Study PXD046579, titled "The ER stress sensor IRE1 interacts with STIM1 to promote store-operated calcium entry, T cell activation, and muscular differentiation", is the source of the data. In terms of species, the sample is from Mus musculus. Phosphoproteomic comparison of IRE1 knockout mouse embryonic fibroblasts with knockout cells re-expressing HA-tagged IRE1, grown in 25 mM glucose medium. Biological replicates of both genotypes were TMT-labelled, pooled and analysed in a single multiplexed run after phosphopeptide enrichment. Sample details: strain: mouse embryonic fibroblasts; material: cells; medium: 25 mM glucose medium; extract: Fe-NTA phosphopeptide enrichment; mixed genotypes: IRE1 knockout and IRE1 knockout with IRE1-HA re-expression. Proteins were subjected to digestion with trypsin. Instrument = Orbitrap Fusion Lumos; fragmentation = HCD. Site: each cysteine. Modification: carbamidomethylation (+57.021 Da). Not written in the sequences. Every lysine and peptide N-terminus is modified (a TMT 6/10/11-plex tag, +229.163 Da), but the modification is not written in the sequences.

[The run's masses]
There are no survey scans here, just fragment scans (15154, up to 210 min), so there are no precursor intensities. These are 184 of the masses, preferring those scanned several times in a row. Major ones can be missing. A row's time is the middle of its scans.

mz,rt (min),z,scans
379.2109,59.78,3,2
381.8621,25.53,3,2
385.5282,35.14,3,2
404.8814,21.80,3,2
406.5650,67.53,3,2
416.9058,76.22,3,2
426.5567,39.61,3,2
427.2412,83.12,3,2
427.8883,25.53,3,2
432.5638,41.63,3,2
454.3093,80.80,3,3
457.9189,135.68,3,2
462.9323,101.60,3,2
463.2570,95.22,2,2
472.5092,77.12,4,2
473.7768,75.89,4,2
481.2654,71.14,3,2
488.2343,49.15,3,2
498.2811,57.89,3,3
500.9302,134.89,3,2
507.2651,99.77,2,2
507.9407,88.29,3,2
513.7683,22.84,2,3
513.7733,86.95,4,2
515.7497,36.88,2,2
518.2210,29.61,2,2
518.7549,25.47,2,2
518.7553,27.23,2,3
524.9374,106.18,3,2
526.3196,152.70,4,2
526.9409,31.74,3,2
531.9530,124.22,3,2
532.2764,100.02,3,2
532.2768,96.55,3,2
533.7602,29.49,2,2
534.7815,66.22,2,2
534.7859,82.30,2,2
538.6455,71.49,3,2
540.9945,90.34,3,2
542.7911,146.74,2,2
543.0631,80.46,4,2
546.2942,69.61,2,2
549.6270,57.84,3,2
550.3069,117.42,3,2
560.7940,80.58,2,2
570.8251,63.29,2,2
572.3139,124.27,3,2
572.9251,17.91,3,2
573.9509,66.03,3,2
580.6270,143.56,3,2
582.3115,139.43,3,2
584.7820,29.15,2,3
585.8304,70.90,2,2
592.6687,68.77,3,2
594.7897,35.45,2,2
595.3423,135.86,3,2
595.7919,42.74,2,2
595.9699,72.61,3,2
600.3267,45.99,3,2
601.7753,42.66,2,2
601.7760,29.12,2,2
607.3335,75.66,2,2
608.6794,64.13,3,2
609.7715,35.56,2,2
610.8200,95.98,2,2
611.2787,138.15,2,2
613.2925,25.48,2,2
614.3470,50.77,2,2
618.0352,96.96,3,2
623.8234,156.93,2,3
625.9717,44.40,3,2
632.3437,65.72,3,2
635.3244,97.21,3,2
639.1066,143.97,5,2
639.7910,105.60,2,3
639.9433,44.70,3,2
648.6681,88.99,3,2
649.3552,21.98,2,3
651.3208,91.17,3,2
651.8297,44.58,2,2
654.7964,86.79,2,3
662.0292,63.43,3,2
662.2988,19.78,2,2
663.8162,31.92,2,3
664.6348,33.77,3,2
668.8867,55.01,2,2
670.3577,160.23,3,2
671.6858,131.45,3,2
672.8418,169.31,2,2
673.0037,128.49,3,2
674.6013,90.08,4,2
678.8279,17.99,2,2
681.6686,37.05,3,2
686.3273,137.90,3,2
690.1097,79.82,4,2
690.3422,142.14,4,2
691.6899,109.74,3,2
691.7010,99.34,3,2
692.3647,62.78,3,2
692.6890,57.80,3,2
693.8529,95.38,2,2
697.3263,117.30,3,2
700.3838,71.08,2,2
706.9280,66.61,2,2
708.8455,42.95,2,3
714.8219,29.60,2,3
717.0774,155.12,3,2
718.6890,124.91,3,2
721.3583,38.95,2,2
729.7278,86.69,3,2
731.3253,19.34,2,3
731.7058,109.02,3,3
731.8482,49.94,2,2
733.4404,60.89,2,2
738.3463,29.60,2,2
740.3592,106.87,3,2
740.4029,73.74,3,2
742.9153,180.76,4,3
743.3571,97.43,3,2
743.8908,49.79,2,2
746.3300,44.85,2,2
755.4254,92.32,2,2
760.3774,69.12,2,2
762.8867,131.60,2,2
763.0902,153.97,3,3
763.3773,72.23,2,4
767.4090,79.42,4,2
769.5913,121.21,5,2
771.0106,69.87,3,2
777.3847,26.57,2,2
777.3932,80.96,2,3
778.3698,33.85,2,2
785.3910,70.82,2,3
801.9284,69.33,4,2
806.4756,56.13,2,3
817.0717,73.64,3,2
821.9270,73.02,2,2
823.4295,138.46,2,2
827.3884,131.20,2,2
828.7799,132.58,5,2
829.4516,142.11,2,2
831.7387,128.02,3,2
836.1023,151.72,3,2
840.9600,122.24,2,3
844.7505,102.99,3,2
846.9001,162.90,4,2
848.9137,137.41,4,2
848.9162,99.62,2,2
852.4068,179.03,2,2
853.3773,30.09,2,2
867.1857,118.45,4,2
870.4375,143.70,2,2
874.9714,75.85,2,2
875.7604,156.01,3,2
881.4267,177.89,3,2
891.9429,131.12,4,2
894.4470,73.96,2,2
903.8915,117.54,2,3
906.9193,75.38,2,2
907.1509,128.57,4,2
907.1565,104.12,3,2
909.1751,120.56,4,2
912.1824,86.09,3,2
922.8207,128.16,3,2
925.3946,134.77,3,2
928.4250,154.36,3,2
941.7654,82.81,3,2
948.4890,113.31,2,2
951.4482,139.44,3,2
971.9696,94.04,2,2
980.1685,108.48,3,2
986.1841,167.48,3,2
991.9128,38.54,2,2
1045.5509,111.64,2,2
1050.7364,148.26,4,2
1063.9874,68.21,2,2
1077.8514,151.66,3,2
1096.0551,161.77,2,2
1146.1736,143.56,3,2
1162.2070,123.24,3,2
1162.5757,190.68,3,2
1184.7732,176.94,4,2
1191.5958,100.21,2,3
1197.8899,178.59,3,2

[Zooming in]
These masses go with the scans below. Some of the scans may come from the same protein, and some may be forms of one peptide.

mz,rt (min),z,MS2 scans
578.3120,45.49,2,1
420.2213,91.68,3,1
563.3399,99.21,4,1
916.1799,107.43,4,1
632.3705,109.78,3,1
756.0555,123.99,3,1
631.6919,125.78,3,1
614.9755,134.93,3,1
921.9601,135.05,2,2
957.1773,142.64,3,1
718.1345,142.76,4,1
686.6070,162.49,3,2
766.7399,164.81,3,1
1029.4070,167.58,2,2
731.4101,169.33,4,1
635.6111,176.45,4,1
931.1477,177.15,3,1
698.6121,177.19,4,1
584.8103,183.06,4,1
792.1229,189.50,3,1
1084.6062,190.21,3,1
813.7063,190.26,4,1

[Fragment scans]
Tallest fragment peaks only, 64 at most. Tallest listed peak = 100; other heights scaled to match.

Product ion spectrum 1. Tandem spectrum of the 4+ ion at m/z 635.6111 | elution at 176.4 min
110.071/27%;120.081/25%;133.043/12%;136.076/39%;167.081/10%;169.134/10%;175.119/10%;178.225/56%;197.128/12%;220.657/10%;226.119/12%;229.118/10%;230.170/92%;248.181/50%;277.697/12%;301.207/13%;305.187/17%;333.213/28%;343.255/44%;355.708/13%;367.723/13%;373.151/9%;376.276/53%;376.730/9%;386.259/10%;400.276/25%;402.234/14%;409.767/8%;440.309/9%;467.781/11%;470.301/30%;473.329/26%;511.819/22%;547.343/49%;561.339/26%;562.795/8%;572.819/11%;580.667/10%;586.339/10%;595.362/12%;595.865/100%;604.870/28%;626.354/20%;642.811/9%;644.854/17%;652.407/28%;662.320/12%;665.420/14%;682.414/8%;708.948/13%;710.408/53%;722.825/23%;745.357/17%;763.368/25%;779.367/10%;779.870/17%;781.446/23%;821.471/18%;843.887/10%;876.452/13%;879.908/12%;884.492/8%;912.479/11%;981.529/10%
Marked peaks: {"y1": 376.276, "y2": 473.329, "y7^2": 470.301, "y10^2": 644.854, "b1": 343.255, "b2": 440.309, "b4": 665.420, "b6": 912.479, "y8-H3PO4^2": 511.819, "y9-H3PO4^2": 547.343, "y10-H3PO4^2": 595.865, "y11-H3PO4^2": 652.407, "y12-H3PO4^2": 708.948, "a6": 884.492, "C(cam) immonium": 133.043, "cleaved tag": 230.170}
Possible peptides: {"LPPQSCLLLPAT[+79.9663]PVRGGPK": "99%"}
From: Small subunit processome component 20 homolog (Utp20, Q5XG71)

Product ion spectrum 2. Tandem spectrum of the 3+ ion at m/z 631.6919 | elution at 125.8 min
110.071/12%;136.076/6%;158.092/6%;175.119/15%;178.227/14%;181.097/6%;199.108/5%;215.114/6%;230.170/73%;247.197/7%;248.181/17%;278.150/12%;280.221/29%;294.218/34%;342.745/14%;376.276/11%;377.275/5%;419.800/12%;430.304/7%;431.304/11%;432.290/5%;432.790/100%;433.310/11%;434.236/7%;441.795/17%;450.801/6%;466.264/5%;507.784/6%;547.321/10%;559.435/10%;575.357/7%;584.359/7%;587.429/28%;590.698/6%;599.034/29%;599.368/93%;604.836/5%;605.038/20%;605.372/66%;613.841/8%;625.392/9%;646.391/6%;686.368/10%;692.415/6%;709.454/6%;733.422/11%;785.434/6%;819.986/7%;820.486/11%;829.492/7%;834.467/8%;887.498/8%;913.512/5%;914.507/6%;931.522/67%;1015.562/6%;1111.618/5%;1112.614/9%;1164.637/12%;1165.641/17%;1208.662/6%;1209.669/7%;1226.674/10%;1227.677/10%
Marked peaks: {"y1": 175.119, "y4": 434.236, "y5": 547.321, "y6": 646.391, "y7": 733.422, "y8": 834.467, "y9": 931.522, "y9^2": 466.264, "b1": 587.429, "b1^2": 294.218, "b2^2": 342.745, "y1-NH3": 158.092, "y2-NH3": 215.114, "y9-H2O": 913.512, "y10-H3PO4^2": 507.784, "y11-H3PO4": 1111.618, "y12-H3PO4": 1208.662, "y12-H3PO4^2": 604.836, "b4-H3PO4^2": 432.790, "b7-H3PO4^2": 575.357, "a1": 559.435, "precursor-H3PO4^3": 599.034, "cleaved tag": 230.170, "y9-H2O M+1": 914.507, "y12-H3PO4 M+1": 1209.669}
Possible peptides: {"KPPT[+79.9663]PTSVLTTGR": "99%"}
From: WD repeat-containing protein 62 (Wdr62, Q3U3T8)

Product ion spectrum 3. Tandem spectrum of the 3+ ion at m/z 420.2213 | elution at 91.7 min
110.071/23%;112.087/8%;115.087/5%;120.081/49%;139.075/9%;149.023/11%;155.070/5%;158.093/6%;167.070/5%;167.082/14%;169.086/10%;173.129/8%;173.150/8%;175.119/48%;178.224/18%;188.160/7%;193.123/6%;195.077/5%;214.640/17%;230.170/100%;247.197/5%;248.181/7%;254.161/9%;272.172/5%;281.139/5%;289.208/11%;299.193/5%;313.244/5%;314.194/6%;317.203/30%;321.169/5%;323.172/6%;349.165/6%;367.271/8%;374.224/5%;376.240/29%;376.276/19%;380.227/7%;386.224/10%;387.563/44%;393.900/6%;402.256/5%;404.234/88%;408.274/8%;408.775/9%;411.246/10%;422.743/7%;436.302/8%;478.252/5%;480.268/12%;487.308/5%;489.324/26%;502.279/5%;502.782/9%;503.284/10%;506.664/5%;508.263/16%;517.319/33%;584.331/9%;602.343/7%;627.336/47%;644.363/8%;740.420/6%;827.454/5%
Marked peaks: {"y1": 175.119, "y3^2": 214.640, "b1": 317.203, "b2": 404.234, "b3": 517.319, "y1-NH3": 158.093, "y2-NH3": 314.194, "y3-NH3": 411.246, "y5-H3PO4": 644.363, "y7-H3PO4^2": 422.743, "b2-H2O": 386.224, "a1": 289.208, "a2": 376.240, "a3": 489.324, "precursor-H3PO4^3": 387.563, "internal PR": 254.161, "R-NH3 immonium": 112.087, "F immonium": 120.081, "cleaved tag": 230.170}
Possible peptides: {"SSLFS[+79.9663]PRR": "99%"}
From: [F-actin]-monooxygenase MICAL3 (Mical3, Q8CJ19)

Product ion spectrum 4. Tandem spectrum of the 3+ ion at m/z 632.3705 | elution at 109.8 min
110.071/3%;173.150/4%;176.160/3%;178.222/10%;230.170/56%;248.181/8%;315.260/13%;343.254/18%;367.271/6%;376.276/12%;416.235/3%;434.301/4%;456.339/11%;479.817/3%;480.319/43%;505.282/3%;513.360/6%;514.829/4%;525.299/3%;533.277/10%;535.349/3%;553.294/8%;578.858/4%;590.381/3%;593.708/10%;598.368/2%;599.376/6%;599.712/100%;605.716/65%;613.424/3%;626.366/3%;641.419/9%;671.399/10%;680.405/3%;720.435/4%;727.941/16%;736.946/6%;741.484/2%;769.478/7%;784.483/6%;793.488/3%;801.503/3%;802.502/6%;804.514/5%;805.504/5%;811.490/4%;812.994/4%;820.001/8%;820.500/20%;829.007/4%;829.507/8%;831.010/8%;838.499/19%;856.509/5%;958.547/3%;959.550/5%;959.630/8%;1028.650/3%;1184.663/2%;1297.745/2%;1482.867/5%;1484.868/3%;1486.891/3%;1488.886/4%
Marked peaks: {"y1": 376.276, "y2^2": 367.271, "y4": 959.630, "y4^2": 480.319, "b1": 343.254, "b2": 456.339, "b3": 513.360, "b4": 641.419, "b5": 769.478, "y5-H3PO4": 1028.650, "y5-H3PO4^2": 514.829, "y6-H3PO4^2": 578.858, "y8-H3PO4^2": 671.399, "y9-H3PO4^2": 727.941, "b6-H3PO4": 838.499, "a1": 315.260, "a4": 613.424, "a5": 741.484, "precursor-H3PO4^3": 599.712, "precursor-H2O^3": 626.366, "cleaved tag": 230.170}
Possible peptides: {"ILGQQS[+79.9663]PEKK": "99%"}
From: AT-rich interactive domain-containing protein 4A (Arid4a, F8VPQ2)

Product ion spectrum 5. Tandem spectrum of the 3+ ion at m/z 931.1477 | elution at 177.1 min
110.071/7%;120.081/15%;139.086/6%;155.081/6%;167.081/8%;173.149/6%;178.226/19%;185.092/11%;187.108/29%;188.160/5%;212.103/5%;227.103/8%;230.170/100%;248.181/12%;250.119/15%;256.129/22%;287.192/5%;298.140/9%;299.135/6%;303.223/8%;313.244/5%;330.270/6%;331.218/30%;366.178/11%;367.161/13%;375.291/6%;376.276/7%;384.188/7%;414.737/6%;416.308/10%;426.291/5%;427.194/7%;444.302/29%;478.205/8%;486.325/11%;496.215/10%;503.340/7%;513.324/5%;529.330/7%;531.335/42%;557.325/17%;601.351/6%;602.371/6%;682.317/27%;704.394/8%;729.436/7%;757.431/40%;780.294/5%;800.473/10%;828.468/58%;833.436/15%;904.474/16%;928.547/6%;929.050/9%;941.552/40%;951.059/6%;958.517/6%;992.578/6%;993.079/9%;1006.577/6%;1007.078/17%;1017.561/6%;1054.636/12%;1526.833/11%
Marked peaks: {"y2": 187.108, "y8": 780.294, "b1": 331.218, "b2": 444.302, "b3": 531.335, "b5": 757.431, "b6": 828.468, "b7": 941.552, "b8": 1054.636, "b12": 1526.833, "b14^2": 1006.577, "y3-H3PO4": 256.129, "y4-H3PO4": 384.188, "y8-H3PO4": 682.317, "b2-H2O": 426.291, "b3-H2O": 513.324, "a1": 303.223, "a2": 416.308, "a3": 503.340, "a5": 729.436, "a6": 800.473, "internal PG": 155.081, "internal SP-H2O": 167.081, "internal SP": 185.092, "internal PGG": 212.103, "internal PE": 227.103, "internal PEA": 298.140, "internal PGGS": 299.135, "internal PGGSQ": 427.194, "internal KQ": 486.325, "internal QDK": 601.351, "cleaved tag": 230.170}
Possible peptides: {"TISPEALLTQQDKQPGGSQS[+79.9663]PA": "95%", "TISPEALLTQQDKQPGGS[+79.9663]QSPA": "5%"}
From: Mitotic checkpoint serine/threonine-protein kinase BUB1 beta (Bub1b, Q9Z1S0)

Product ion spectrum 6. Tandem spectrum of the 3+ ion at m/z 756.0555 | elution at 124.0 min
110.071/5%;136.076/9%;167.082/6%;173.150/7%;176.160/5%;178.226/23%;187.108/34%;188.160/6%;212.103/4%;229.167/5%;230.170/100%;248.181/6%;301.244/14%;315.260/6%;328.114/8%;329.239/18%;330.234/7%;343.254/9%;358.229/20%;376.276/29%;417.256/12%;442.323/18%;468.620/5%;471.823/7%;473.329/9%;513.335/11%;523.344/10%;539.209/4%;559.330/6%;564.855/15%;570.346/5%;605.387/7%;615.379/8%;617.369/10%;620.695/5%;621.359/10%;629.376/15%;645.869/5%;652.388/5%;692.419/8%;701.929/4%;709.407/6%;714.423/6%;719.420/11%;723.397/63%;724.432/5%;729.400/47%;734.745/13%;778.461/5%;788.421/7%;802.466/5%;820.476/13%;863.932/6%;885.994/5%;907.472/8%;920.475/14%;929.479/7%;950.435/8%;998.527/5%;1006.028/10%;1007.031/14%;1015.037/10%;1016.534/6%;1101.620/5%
Marked peaks: {"y1": 376.276, "y2": 523.344, "y3": 652.388, "y4": 709.407, "b1": 329.239, "b2": 442.323, "b3": 605.387, "b4": 692.419, "b5": 820.476, "y6-H3PO4": 907.472, "y13-H3PO4^2": 863.932, "y14-H3PO4^2": 920.475, "b5-H2O": 802.466, "a1": 301.244, "precursor-H3PO4^3": 723.397, "Y immonium": 136.076, "cleaved tag": 230.170}
Possible peptides: {"VIYSQPSTRS[+79.9663]EGEFK": "60%", "VIYSQPS[+79.9663]TRSEGEFK": "25%", "VIYSQPST[+79.9663]RSEGEFK": "10%"}
From: Junctional adhesion molecule A (F11r, O88792)

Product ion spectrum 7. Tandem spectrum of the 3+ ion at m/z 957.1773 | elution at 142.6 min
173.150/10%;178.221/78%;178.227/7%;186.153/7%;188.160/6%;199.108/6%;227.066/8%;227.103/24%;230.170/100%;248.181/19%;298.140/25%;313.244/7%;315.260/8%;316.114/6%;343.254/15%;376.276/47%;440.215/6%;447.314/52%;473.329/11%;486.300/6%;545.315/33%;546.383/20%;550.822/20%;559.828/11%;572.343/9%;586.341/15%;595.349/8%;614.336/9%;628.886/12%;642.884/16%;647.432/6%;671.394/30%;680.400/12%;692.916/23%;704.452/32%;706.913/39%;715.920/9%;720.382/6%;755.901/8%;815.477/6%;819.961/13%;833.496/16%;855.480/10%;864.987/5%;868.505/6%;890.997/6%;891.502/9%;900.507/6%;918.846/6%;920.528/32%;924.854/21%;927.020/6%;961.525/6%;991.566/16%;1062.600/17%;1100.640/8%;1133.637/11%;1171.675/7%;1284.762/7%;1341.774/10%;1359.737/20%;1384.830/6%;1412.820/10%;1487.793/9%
Marked peaks: {"y1": 376.276, "y2": 447.314, "y3": 546.383, "y4": 647.432, "y5": 704.452, "y6": 833.496, "y7": 920.528, "y8": 991.566, "y9": 1062.600, "y10": 1133.637, "y12": 1359.737, "y14": 1487.793, "b1": 343.254, "b3": 545.315, "b9^2": 720.382, "b10^2": 755.901, "y6-H2O": 815.477, "b4-H3PO4": 614.336, "b5-H3PO4^2": 486.300, "b6-H3PO4": 1100.640, "b6-H3PO4^2": 550.822, "b7-H3PO4": 1171.675, "b7-H3PO4^2": 586.341, "b8-H3PO4": 1284.762, "b8-H3PO4^2": 642.884, "b9-H3PO4": 1341.774, "b9-H3PO4^2": 671.394, "b10-H3PO4": 1412.820, "b10-H3PO4^2": 706.913, "b12-H3PO4^2": 819.961, "b13-H3PO4^2": 855.480, "b14-H3PO4^2": 890.997, "a1": 315.260, "internal PE-CO": 199.108, "internal PE": 227.103, "internal APE": 298.140, "internal PEAAA": 440.215, "cleaved tag": 230.170, "b14-H3PO4^2 M+1": 891.502}
Possible peptides: {"LSDS[+79.9663]KEALGAPEAAASEGTVAK": "95%"}
From: Small subunit processome component 20 homolog (Utp20, Q5XG71)

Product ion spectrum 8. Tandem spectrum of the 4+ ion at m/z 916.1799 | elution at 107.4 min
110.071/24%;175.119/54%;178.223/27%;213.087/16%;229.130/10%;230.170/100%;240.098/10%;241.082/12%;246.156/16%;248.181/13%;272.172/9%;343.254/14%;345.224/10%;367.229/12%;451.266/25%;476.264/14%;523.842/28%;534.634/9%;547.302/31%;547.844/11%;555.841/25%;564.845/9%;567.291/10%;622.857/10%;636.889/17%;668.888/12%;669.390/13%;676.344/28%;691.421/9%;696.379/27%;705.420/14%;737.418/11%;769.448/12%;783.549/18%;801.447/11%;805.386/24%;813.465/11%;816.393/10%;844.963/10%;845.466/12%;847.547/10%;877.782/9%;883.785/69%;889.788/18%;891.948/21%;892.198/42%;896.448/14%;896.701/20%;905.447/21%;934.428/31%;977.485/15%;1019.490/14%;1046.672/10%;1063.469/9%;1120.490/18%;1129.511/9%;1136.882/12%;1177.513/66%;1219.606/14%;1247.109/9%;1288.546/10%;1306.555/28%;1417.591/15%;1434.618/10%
Marked peaks: {"y1": 175.119, "y2": 246.156, "y3": 345.224, "y4": 476.264, "y5": 547.302, "y6": 676.344, "y7": 805.386, "y8": 934.428, "y9": 1063.469, "y10": 1120.490, "y11": 1177.513, "y12": 1306.555, "y13": 1434.618, "b1": 343.254, "b3": 847.547, "b10^3": 567.291, "y2-NH3": 229.130, "y12-H2O": 1288.546, "y13-NH3": 1417.591, "b3-CH4SO": 783.549, "b6-H3PO4^2": 555.841, "b8-H3PO4^2": 668.888, "b9-H3PO4^2": 737.418, "b10-H3PO4^2": 801.447, "b11-H3PO4^2": 844.963, "internal PD": 213.087, "H immonium": 110.071, "cleaved tag": 230.170, "b8-H3PO4^2 M+1": 669.390, "b11-H3PO4^2 M+1": 845.466}
Possible peptides: {"LM[+15.9949]KPPS[+79.9663]PEHQSPDTQQEGGEEEEAMVAR": "99%"}
From: ATPase MORC2A (Morc2a, Q69ZX6)

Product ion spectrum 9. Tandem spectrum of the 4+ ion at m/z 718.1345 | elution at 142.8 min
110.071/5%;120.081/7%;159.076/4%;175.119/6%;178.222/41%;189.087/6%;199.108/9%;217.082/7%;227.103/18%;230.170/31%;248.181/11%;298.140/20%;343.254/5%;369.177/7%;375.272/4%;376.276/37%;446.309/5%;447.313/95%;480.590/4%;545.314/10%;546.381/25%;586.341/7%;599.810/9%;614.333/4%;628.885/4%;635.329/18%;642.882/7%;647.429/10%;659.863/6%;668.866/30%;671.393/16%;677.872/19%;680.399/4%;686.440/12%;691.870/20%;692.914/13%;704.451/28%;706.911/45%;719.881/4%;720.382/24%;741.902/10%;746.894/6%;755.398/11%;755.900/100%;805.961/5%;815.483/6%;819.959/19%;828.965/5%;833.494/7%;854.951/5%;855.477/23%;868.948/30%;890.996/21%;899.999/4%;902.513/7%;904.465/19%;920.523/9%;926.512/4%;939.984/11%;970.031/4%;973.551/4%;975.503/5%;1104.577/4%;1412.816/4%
Same neutral mass as scan 7, in a different charge state and at about the same time. Shared peaks include scan 7's b10^2, y1, y2, y3, y4, y5, y6 and y7.
Marked peaks: {"y1": 376.276, "y2": 447.313, "y3": 546.381, "y4": 647.429, "y5": 704.451, "y6": 833.494, "y7": 920.523, "b1": 343.254, "b3": 545.314, "b6^2": 599.810, "b7^2": 635.329, "b8^2": 691.870, "b9^2": 720.382, "b10^2": 755.900, "b12^2": 868.948, "b13^2": 904.465, "b14^2": 939.984, "b15^2": 975.503, "y5-H2O": 686.440, "y6-H2O": 815.483, "y7-H2O": 902.513, "y8-H2O": 973.551, "b4-H3PO4": 614.333, "b7-H3PO4^2": 586.341, "b8-H3PO4^2": 642.882, "b9-H3PO4^2": 671.393, "b10-H3PO4": 1412.816, "b10-H3PO4^2": 706.911, "b10-H2O^2": 746.894, "b12-H3PO4^2": 819.959, "b13-H3PO4^2": 855.477, "b14-H3PO4^2": 890.996, "b15-H3PO4^2": 926.512, "b16-H3PO4^2": 970.031, "internal AS": 159.076, "internal SE-CO": 189.087, "internal PE-CO": 199.108, "internal SE": 217.082, "internal PE": 227.103, "internal APE": 298.140, "internal APEA": 369.177, "cleaved tag": 230.170}
Possible peptides: {"LSDS[+79.9663]KEALGAPEAAASEGTVAK": "95%"}
From: Small subunit processome component 20 homolog (Utp20, Q5XG71)

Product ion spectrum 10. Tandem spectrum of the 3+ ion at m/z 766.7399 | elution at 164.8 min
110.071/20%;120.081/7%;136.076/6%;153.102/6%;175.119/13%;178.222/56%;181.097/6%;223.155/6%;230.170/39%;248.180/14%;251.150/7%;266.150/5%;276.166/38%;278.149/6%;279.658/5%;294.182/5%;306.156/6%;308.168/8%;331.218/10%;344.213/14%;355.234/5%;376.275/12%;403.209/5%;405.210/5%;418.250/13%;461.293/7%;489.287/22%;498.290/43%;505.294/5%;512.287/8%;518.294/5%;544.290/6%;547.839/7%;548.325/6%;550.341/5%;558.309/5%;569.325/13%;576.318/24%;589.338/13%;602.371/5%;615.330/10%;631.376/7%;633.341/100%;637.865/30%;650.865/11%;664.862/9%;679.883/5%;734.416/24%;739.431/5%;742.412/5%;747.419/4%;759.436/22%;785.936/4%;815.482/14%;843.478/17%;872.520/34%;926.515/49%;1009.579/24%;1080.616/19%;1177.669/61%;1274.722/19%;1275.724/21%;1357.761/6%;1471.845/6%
Marked peaks: {"y1": 175.119, "y2": 276.166, "y3": 405.210, "y4": 518.294, "y5": 631.376, "y6": 759.436, "y7": 872.520, "y8": 1009.579, "y8^2": 505.294, "y9": 1080.616, "y10": 1177.669, "y10^2": 589.338, "y11": 1274.722, "y11^2": 637.865, "b1": 331.218, "b2": 418.250, "b3": 489.287, "b4": 576.318, "b5": 633.341, "b7": 843.478, "y6-NH3": 742.412, "y12-H3PO4": 1357.761, "b4-H2O": 558.309, "b5-H2O": 615.330, "b8-H3PO4": 926.515, "b12-H3PO4^2": 664.862, "a3": 461.293, "a4": 548.325, "a7": 815.482, "internal HL-CO": 223.155, "internal HL": 251.150, "internal PPA": 266.150, "internal PAH": 306.156, "internal LQL": 355.234, "internal PPAH": 403.209, "H immonium": 110.071, "cleaved tag": 230.170, "y11 M+1": 1275.724}
Possible peptides: {"TSASGPLT[+79.9663]PPAHLQLLETR": "99%"}
From: WD repeat-containing protein 62 (Wdr62, Q3U3T8)

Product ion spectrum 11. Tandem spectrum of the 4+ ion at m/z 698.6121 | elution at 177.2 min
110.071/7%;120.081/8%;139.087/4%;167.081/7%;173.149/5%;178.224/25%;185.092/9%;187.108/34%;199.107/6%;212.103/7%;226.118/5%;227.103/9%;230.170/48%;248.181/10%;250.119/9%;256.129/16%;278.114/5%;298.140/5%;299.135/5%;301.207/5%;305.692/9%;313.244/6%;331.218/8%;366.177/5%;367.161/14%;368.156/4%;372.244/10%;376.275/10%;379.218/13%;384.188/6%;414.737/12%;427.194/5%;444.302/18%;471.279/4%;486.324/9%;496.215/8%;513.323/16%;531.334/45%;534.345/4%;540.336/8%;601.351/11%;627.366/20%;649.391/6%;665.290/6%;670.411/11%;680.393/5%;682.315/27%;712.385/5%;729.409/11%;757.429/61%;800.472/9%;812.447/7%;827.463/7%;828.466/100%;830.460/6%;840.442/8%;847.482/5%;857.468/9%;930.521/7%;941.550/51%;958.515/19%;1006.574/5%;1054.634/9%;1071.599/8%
The same neutral mass as scan 5, in a different charge state and at about the same time. The peaks in common include that scan's b2, b3, b5, b6, b7, b8, b14^2 and y2.
Marked peaks: {"y2": 187.108, "b1": 331.218, "b2": 444.302, "b3": 531.334, "b5": 757.429, "b6": 828.466, "b7": 941.550, "b8": 1054.634, "b14^2": 1006.574, "y3-H3PO4": 256.129, "y4-H3PO4": 384.188, "y8-H3PO4": 682.315, "b3-H2O": 513.323, "a6": 800.472, "internal SP-H2O": 167.081, "internal SP": 185.092, "internal PE-CO": 199.107, "internal PGG": 212.103, "internal QP": 226.118, "internal PE": 227.103, "internal PEA": 298.140, "internal PGGS": 299.135, "internal PGGSQ": 427.194, "internal KQ": 486.324, "internal QDK": 601.351, "internal QQDK": 729.409, "cleaved tag": 230.170}
Possible peptides: {"TISPEALLTQQDKQPGGSQS[+79.9663]PA": "95%", "TISPEALLTQQDKQPGGS[+79.9663]QSPA": "5%"}
From: Mitotic checkpoint serine/threonine-protein kinase BUB1 beta (Bub1b, Q9Z1S0)

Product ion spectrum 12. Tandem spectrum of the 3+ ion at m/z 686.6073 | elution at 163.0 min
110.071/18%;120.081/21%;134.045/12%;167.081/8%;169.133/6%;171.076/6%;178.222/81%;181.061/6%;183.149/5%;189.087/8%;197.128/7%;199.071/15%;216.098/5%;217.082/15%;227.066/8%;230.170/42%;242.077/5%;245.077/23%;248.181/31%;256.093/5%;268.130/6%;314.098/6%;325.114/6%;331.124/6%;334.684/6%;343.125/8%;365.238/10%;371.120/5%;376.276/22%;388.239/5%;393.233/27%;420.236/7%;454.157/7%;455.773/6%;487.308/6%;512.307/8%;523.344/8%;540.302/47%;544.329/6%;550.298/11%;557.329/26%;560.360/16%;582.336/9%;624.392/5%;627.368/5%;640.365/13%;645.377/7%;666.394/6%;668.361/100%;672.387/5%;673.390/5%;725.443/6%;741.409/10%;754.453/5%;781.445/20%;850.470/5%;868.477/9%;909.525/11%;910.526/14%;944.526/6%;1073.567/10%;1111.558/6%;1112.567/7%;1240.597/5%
Marked peaks: {"y1": 134.045, "b1": 393.233, "b2": 540.302, "b3": 668.361, "b4": 781.445, "b5": 868.477, "b7": 1111.558, "b8": 1240.597, "y2-H2O": 245.077, "b5-H2O": 850.470, "a1": 365.238, "a2": 512.307, "a3": 640.365, "internal SQD": 331.124, "F immonium": 120.081, "cleaved tag": 230.170, "b7 M+1": 1112.567}
Possible peptides: {"YFQISQDEDGS[+79.9663]ESED": "60%", "YFQISQDEDGSES[+79.9663]ED": "40%"}
From: Ribosomal protein eL22-like 1 (Rpl22l1, Q9D7S7)

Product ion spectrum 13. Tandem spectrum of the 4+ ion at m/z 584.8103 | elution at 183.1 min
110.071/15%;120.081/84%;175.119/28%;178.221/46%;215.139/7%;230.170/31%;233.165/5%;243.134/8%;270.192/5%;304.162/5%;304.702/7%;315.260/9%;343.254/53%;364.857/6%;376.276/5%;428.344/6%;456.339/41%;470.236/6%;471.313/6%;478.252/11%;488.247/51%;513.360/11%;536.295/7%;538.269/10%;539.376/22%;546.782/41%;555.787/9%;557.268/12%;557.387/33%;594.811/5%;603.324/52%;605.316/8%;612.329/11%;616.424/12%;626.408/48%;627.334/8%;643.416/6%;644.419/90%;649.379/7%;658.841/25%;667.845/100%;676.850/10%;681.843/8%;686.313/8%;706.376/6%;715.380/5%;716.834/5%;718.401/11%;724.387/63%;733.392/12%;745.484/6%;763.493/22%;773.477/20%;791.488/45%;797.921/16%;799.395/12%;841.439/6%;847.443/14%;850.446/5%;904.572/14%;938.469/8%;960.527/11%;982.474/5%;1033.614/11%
Marked peaks: {"y1": 175.119, "y2": 304.162, "y4": 488.247, "y11^2": 716.834, "b1": 343.254, "b2": 456.339, "b3": 557.387, "b4": 644.419, "b5": 791.488, "b6": 904.572, "b7": 1033.614, "y4-H2O": 470.236, "y5-H3PO4": 557.268, "y6-H3PO4": 686.313, "y7-H3PO4": 799.395, "y8-H3PO4^2": 478.252, "y9-H3PO4^2": 546.782, "y10-H3PO4^2": 603.324, "y11-H3PO4^2": 667.845, "y12-H3PO4^2": 724.387, "y13-H3PO4^2": 797.921, "y14-H3PO4^2": 841.439, "b3-H2O": 539.376, "b4-H2O": 626.408, "b5-H2O": 773.477, "a1": 315.260, "a2": 428.344, "a4": 616.424, "a5": 763.493, "internal IT": 215.139, "internal LE": 243.134, "internal RL": 270.192, "internal ELHR": 536.295, "H immonium": 110.071, "F immonium": 120.081, "cleaved tag": 230.170}
Possible peptides: {"LITSFLELHRLES[+79.9663]PSER": "98%"}
From: Cytochrome b-245 chaperone 1 (Cybc1, Q3TYS2)

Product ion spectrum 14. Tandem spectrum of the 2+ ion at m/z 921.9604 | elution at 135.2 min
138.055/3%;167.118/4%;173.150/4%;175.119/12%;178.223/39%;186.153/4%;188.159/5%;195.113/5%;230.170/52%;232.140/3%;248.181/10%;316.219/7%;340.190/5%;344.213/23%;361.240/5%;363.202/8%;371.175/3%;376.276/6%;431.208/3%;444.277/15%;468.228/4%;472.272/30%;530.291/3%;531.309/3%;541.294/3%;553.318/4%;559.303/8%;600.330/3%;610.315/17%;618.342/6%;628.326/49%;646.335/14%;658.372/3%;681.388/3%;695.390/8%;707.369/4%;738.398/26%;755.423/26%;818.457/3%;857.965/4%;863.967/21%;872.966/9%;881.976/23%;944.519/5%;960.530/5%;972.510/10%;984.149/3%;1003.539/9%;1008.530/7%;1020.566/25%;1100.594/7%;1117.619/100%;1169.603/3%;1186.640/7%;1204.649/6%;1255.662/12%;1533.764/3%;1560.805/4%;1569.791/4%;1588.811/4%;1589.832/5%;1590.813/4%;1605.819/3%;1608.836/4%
Marked peaks: {"y1": 175.119, "y5": 658.372, "y6": 755.423, "y9": 1020.566, "y10": 1117.619, "b1": 344.213, "b2": 472.272, "b3": 559.303, "y3-NH3": 431.208, "y6-NH3": 738.398, "y9-NH3": 1003.539, "y10-NH3": 1100.594, "y11-H3PO4": 1186.640, "b3-H2O": 541.294, "b4-H3PO4": 628.326, "a1": 316.219, "a2": 444.277, "a3": 531.309, "precursor-H3PO4^2": 872.966, "internal PP-CO": 167.118, "internal PP": 195.113, "internal PPPA": 363.202, "internal PLC": 371.175, "internal PPLC": 468.228, "cleaved tag": 230.170}
Possible peptides: {"NQSS[+79.9663]PPPAPPLCLR": "85%", "NQS[+79.9663]SPPPAPPLCLR": "10%"}
From: WD repeat-containing protein 62 (Wdr62, Q3U3T8)

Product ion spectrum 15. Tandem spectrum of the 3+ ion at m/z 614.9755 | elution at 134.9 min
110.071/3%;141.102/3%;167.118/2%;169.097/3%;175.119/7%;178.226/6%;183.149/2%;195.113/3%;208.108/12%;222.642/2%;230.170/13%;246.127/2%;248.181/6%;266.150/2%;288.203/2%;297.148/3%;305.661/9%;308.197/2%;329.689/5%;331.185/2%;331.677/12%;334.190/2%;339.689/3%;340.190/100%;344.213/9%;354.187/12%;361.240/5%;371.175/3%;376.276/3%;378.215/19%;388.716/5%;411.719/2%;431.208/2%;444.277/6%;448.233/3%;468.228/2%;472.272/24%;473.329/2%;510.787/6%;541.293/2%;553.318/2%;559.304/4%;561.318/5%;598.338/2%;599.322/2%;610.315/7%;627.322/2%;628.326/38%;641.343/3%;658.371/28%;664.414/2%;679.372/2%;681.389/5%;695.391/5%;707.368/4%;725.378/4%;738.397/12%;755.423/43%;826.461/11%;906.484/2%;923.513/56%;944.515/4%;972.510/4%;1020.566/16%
The same neutral mass as scan 14, at another charge and at about the same time. Shared peaks include scan 14's b1, b2, b3, y1, y5, y6 and y9.
Marked peaks: {"y1": 175.119, "y2": 288.203, "y3": 448.233, "y4": 561.318, "y5": 658.371, "y5^2": 329.689, "y6": 755.423, "y6^2": 378.215, "y7": 826.461, "y8": 923.513, "y9": 1020.566, "y9^2": 510.787, "b1": 344.213, "b2": 472.272, "b3": 559.304, "y3-NH3": 431.208, "y5-NH3": 641.343, "y6-NH3": 738.397, "y8-NH3": 906.484, "b3-H2O": 541.293, "b4-H3PO4": 628.326, "b5-H3PO4": 725.378, "a2": 444.277, "internal PA-CO": 141.102, "internal PP-CO": 167.118, "internal PA": 169.097, "internal PP": 195.113, "internal PPA": 266.150, "internal PPL": 308.197, "internal PLC": 371.175, "internal PPLC": 468.228, "cleaved tag": 230.170}
Possible peptides: {"NQSS[+79.9663]PPPAPPLCLR": "95%"}
From: WD repeat-containing protein 62 (Wdr62, Q3U3T8)

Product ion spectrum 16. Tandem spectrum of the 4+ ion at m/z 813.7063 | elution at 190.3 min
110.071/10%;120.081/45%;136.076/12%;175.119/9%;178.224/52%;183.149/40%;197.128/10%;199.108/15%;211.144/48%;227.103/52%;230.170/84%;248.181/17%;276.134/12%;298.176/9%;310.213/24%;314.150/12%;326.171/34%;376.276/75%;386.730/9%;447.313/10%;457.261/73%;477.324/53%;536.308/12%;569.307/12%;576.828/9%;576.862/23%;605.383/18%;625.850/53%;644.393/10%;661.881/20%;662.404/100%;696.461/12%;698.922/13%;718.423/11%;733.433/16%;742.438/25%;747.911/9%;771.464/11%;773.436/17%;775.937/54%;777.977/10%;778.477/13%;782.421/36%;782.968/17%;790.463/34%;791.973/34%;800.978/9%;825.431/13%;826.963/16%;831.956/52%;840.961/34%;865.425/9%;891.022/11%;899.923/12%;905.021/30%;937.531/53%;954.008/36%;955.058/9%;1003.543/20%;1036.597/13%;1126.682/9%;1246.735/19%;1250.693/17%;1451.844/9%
Marked peaks: {"y1": 376.276, "y2": 477.324, "y3": 605.383, "y4": 662.404, "y5": 790.463, "y6": 937.531, "y7": 1036.597, "y9": 1246.735, "b7^2": 569.307, "b8": 1250.693, "b8^2": 625.850, "b10^2": 747.911, "b12^2": 840.961, "b14^2": 954.008, "b15^2": 1003.543, "y4-H2O": 644.393, "y5-NH3": 773.436, "y5-H2O^2": 386.730, "b3-H3PO4": 457.261, "b8-H3PO4^2": 576.862, "b10-H3PO4^2": 698.922, "b11-H3PO4^2": 742.438, "b11-H2O^2": 782.421, "b12-H3PO4^2": 791.973, "b12-H2O^2": 831.956, "b14-H3PO4^2": 905.021, "internal IP-CO": 183.149, "internal VP": 197.128, "internal PE-CO": 199.108, "internal IP": 211.144, "internal PE": 227.103, "internal FQ": 276.134, "internal VPL": 310.213, "internal VPE": 326.171, "internal PEVPL": 536.308, "internal PGAKI": 696.461, "F immonium": 120.081, "cleaved tag": 230.170}
Possible peptides: {"TGS[+79.9663]PGAKIPFSVPEVPLVFQGQTK": "90%", "T[+79.9663]GSPGAKIPFSVPEVPLVFQGQTK": "5%"}
From: Interferon-induced 35 kDa protein homolog (Ifi35, Q9D8C4)

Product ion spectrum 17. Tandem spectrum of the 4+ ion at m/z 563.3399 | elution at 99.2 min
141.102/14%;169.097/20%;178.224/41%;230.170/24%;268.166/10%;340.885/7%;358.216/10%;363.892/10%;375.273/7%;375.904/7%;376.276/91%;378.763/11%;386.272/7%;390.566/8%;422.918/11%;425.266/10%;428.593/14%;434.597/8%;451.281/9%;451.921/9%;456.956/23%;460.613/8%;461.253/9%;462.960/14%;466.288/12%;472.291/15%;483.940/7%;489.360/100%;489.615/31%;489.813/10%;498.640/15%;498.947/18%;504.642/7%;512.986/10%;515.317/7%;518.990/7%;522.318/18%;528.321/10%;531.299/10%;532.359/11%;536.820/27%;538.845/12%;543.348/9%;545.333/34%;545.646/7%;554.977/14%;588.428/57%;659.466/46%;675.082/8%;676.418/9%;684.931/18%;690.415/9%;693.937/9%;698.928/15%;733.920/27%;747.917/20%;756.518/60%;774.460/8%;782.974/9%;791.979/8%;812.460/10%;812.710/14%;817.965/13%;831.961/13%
Marked peaks: {"y1": 376.276, "y2": 489.360, "y3": 588.428, "y4": 659.466, "y5": 756.518, "y5^2": 378.763, "y8^2": 532.359, "b1": 386.272, "b6^3": 340.885, "b9^3": 461.253, "b10^2": 747.917, "b10^3": 498.947, "b11^3": 531.299, "b12^2": 831.961, "b12^3": 554.977, "y11-NH3^2": 733.920, "b7-H3PO4^2": 545.333, "b10-H3PO4^2": 698.928, "b12-H3PO4^2": 782.974, "precursor-H3PO4^4": 538.845, "internal PA-CO": 141.102, "internal PA": 169.097, "internal PAV": 268.166, "cleaved tag": 230.170}
Possible peptides: {"RPQRPRS[+79.9663]PPLPAVIK": "99%"}
From: ATPase MORC2A (Morc2a, Q69ZX6)

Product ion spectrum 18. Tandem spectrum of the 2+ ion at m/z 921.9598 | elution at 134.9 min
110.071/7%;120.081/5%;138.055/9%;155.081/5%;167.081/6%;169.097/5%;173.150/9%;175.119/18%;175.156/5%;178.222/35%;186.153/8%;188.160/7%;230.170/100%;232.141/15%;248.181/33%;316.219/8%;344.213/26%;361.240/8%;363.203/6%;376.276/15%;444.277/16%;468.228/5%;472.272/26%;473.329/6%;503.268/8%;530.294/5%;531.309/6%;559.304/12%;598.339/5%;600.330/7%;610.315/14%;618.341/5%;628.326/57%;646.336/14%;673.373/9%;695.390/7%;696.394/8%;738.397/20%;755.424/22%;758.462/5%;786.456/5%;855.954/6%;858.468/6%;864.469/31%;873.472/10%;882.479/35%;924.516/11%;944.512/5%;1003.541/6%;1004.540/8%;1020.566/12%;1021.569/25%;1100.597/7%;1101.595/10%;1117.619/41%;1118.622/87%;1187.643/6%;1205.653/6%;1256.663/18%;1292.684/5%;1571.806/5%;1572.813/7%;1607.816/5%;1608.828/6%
The same neutral mass as scan 15, in a different charge state and at about the same time. Shared peaks include scan 15's b1, b2, b3, y1, y6 and y9.
Marked peaks: {"y1": 175.119, "y6": 755.424, "y9": 1020.566, "y10": 1117.619, "b1": 344.213, "b2": 472.272, "b3": 559.304, "y6-NH3": 738.397, "y9-NH3": 1003.541, "y10-NH3": 1100.597, "b4-H3PO4": 628.326, "a1": 316.219, "a2": 444.277, "a3": 531.309, "internal PPPA": 363.203, "internal PPLC": 468.228, "cleaved tag": 230.170}
Possible peptides: {"NQSS[+79.9663]PPPAPPLCLR": "98%"}
From: WD repeat-containing protein 62 (Wdr62, Q3U3T8)

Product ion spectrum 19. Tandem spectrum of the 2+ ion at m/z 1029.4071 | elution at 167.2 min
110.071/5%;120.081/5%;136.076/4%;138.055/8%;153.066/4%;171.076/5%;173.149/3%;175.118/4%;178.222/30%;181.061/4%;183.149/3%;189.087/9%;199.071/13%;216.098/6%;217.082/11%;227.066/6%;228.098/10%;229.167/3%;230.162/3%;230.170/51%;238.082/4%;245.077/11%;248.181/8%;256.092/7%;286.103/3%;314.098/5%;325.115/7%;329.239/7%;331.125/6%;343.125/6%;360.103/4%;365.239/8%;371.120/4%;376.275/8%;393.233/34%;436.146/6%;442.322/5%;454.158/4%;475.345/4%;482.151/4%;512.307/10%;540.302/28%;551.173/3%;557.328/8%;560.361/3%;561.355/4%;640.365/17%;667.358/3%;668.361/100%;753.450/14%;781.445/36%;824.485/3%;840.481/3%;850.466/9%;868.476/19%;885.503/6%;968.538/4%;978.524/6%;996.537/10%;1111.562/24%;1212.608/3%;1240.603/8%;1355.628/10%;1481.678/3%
Marked peaks: {"b1": 393.233, "b2": 540.302, "b3": 668.361, "b4": 781.445, "b5": 868.476, "b6": 996.537, "b7": 1111.562, "b8": 1240.603, "b9": 1355.628, "y2-H2O": 245.077, "b5-H2O": 850.466, "b6-H2O": 978.524, "b11-H3PO4": 1481.678, "a1": 365.239, "a2": 512.307, "a3": 640.365, "a4": 753.450, "a5": 840.481, "a6": 968.538, "a8": 1212.608, "internal ES-CO": 189.087, "internal ES-H2O": 199.071, "internal SQ": 216.098, "internal ES": 217.082, "internal SQD": 331.125, "internal DED": 360.103, "F immonium": 120.081, "Y immonium": 136.076, "cleaved tag": 230.170}
Possible peptides: {"YFQISQDEDGS[+79.9663]ESED": "55%", "YFQISQDEDGSES[+79.9663]ED": "45%"}
From: Ribosomal protein eL22-like 1 (Rpl22l1, Q9D7S7)

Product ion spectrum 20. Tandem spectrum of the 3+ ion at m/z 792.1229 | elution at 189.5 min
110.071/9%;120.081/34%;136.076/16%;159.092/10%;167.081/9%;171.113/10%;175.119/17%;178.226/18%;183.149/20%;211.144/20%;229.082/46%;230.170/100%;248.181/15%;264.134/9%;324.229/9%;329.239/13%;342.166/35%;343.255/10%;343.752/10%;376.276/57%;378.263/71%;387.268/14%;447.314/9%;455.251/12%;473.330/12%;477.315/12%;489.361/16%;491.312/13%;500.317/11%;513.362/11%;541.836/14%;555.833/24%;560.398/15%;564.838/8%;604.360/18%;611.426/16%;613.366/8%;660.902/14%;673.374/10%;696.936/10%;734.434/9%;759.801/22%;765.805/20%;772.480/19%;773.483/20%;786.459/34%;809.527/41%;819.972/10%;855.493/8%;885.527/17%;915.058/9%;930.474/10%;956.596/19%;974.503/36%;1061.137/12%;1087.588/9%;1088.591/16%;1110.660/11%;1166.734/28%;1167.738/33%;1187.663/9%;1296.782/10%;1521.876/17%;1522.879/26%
Marked peaks: {"y1": 175.119, "y5": 611.426, "y7": 809.527, "y8": 956.596, "y10": 1166.734, "y13": 1521.876, "b1": 329.239, "b2^2": 343.752, "b3-H3PO4^2": 378.263, "b5-H3PO4^2": 491.312, "b6-H3PO4": 1110.660, "b6-H3PO4^2": 555.833, "b7-H3PO4^2": 604.360, "b8-H3PO4^2": 660.902, "b9-H3PO4^2": 734.434, "internal PLL": 324.229, "F immonium": 120.081, "cleaved tag": 230.170, "y10 M+1": 1167.738, "y13 M+1": 1522.879}
Possible peptides: {"VKS[+79.9663]PEEPLFPTPLLLR": "99%"}
From: [F-actin]-monooxygenase MICAL3 (Mical3, Q8CJ19)

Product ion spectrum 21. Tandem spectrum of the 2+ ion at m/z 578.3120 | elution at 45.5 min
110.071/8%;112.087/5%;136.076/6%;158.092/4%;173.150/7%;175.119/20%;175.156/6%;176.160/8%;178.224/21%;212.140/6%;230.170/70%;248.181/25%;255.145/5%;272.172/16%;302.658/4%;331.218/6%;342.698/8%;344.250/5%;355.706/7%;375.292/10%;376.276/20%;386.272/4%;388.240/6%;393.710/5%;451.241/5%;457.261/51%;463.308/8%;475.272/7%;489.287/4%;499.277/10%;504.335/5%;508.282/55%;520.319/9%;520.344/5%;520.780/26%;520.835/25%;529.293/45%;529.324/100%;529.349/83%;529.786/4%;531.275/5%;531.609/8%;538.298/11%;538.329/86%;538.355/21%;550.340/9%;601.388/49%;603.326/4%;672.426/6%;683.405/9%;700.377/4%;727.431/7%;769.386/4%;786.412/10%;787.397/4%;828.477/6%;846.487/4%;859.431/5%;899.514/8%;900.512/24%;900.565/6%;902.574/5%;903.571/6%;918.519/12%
Marked peaks: {"y1": 376.276, "y3": 504.335, "y4": 601.388, "b1": 331.218, "b2": 388.240, "y6-H3PO4": 727.431, "b3-H3PO4": 457.261, "precursor-H3PO4^2": 529.324, "cleaved tag": 230.170}
Possible peptides: {"TGS[+79.9663]PGAK": "99%"}
From: Interferon-induced 35 kDa protein homolog (Ifi35, Q9D8C4)

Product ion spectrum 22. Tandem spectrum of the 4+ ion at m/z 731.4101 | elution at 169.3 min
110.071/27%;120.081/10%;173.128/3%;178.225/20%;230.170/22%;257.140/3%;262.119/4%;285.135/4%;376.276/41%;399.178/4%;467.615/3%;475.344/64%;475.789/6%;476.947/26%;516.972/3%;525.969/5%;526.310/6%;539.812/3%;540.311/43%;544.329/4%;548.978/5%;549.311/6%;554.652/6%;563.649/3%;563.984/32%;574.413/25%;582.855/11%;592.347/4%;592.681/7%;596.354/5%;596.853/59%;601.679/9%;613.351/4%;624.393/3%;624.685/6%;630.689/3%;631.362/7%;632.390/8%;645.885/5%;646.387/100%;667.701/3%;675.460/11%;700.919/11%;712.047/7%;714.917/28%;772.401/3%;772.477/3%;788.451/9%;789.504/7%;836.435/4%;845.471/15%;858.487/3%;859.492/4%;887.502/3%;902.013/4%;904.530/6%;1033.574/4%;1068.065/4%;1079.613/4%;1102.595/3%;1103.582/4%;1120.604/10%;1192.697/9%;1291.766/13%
Marked peaks: {"y1": 376.276, "y2": 475.344, "y3": 574.413, "y4": 675.460, "y5": 789.504, "y6": 904.530, "y7": 1033.574, "y8": 1120.604, "b4^2": 475.789, "b5": 1079.613, "b5^2": 540.311, "b6": 1192.697, "b6^2": 596.853, "b7": 1291.766, "b7^2": 646.387, "b8^2": 714.917, "b8^3": 476.947, "b9^2": 788.451, "b9^3": 525.969, "b10^2": 845.471, "b10^3": 563.984, "b11^2": 902.013, "b11^3": 601.679, "b12^3": 630.689, "b14^3": 712.047, "y5-NH3": 772.477, "y6-NH3": 887.502, "y8-H2O": 1102.595, "y8-NH3": 1103.582, "internal HF-CO": 257.140, "internal FN": 262.119, "internal HF": 285.135, "internal HFN": 399.178, "H immonium": 110.071, "F immonium": 120.081, "cleaved tag": 230.170}
Possible peptides: {"SFKEEIVHFNISEDNTVVK": "99%"}
From: Small subunit processome component 20 homolog (Utp20, Q5XG71)

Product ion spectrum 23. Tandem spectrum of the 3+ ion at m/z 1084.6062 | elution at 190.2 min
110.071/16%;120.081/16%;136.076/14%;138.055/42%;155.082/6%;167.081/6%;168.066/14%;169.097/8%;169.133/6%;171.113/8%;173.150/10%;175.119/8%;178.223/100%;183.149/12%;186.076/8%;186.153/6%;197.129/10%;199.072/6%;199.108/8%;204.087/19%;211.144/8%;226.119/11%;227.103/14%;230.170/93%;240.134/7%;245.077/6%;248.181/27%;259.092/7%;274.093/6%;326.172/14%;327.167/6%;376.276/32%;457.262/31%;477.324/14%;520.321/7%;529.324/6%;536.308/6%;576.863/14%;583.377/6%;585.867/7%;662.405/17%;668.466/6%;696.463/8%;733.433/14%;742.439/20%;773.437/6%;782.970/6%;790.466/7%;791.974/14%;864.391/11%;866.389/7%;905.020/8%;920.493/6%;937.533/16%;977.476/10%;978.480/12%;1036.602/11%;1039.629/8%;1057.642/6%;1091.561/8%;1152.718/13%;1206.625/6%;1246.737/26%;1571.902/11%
Same neutral mass as scan 16, at another charge and at about the same time. Recurring here: that scan's y1, y2, y4, y5, y6, y7 and y9.
Marked peaks: {"y1": 376.276, "y2": 477.324, "y4": 662.405, "y5": 790.466, "y6": 937.533, "y7": 1036.602, "y9": 1246.737, "y12": 1571.902, "y5-NH3": 773.437, "b3-H3PO4": 457.262, "b7-H3PO4": 1039.629, "b7-H3PO4^2": 520.321, "b8-H3PO4": 1152.718, "b8-H3PO4^2": 576.863, "b11-H3PO4^2": 742.439, "b12-H3PO4^2": 791.974, "b14-H3PO4^2": 905.020, "internal PGA": 226.119, "internal VPE": 326.172, "internal PEVPL": 536.308, "internal PGAK": 583.377, "internal PGAKI": 696.463, "F immonium": 120.081, "cleaved tag": 230.170}
Possible peptides: {"TGS[+79.9663]PGAKIPFSVPEVPLVFQGQTK": "75%", "T[+79.9663]GSPGAKIPFSVPEVPLVFQGQTK": "15%", "TGSPGAKIPFS[+79.9663]VPEVPLVFQGQTK": "5%"}
From: Interferon-induced 35 kDa protein homolog (Ifi35, Q9D8C4)

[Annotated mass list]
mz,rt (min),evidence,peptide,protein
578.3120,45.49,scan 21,TGS[+79.9663]PGAK,Ifi35
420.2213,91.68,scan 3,SSLFS[+79.9663]PRR,Mical3
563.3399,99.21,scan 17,RPQRPRS[+79.9663]PPLPAVIK,Morc2a
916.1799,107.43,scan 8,LM[+15.9949]KPPS[+79.9663]PEHQSPDTQQEGGEEEEAMVAR,Morc2a
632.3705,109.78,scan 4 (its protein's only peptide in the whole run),ILGQQS[+79.9663]PEKK,Arid4a (rests on one peptide)
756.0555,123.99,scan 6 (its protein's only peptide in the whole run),VIYSQPSTRS[+79.9663]EGEFK (site uncertain),F11r (rests on one peptide)
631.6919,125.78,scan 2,KPPT[+79.9663]PTSVLTTGR,Wdr62
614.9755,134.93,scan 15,NQSS[+79.9663]PPPAPPLCLR,Wdr62
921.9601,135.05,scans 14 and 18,NQSS[+79.9663]PPPAPPLCLR,Wdr62
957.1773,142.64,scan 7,LSDS[+79.9663]KEALGAPEAAASEGTVAK,Utp20
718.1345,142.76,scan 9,LSDS[+79.9663]KEALGAPEAAASEGTVAK,Utp20
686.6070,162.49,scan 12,YFQISQDEDGS[+79.9663]ESED (site uncertain),Rpl22l1
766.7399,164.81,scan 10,TSASGPLT[+79.9663]PPAHLQLLETR,Wdr62
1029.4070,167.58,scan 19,YFQISQDEDGS[+79.9663]ESED (site uncertain),Rpl22l1
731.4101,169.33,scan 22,SFKEEIVHFNISEDNTVVK,Utp20
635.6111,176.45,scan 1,LPPQSCLLLPAT[+79.9663]PVRGGPK,Utp20
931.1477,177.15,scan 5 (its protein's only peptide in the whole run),TISPEALLTQQDKQPGGSQS[+79.9663]PA (site uncertain),Bub1b (rests on one peptide)
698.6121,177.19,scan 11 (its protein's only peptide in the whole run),TISPEALLTQQDKQPGGSQS[+79.9663]PA (site uncertain),Bub1b (rests on one peptide)
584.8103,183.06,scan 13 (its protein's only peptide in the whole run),LITSFLELHRLES[+79.9663]PSER,Cybc1 (rests on one peptide)
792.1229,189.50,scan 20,VKS[+79.9663]PEEPLFPTPLLLR,Mical3
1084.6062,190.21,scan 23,TGS[+79.9663]PGAKIPFSVPEVPLVFQGQTK (site uncertain),Ifi35
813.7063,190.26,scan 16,TGS[+79.9663]PGAKIPFSVPEVPLVFQGQTK (site uncertain),Ifi35

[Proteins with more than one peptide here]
- Scans 1, 7, 9 and 22: 3 peptides of Small subunit processome component 20 homolog (Utp20, Q5XG71). These scans cover residues 984-1002, 1732-1753 and 2053-2071 of its 2788 residues.
- Scans 2, 10, 14, 15 and 18: 3 peptides of WD repeat-containing protein 62 (Wdr62, Q3U3T8). These scans cover residues 30-43, 1194-1206 and 1357-1375 of its 1523 residues.
- Scans 3 and 20: 2 peptides of [F-actin]-monooxygenase MICAL3 (Mical3, Q8CJ19). These scans cover residues 1185-1200 and 1691-1698 of its 1993 residues.
- Scans 8 and 17: 2 peptides of ATPase MORC2A (Morc2a, Q69ZX6). These scans cover residues 608-622 and 849-876 of its 1030 residues.
- Scans 16, 21 and 23: 2 peptides of Interferon-induced 35 kDa protein homolog (Ifi35, Q9D8C4). These scans cover residues 34-57 of its 286 residues.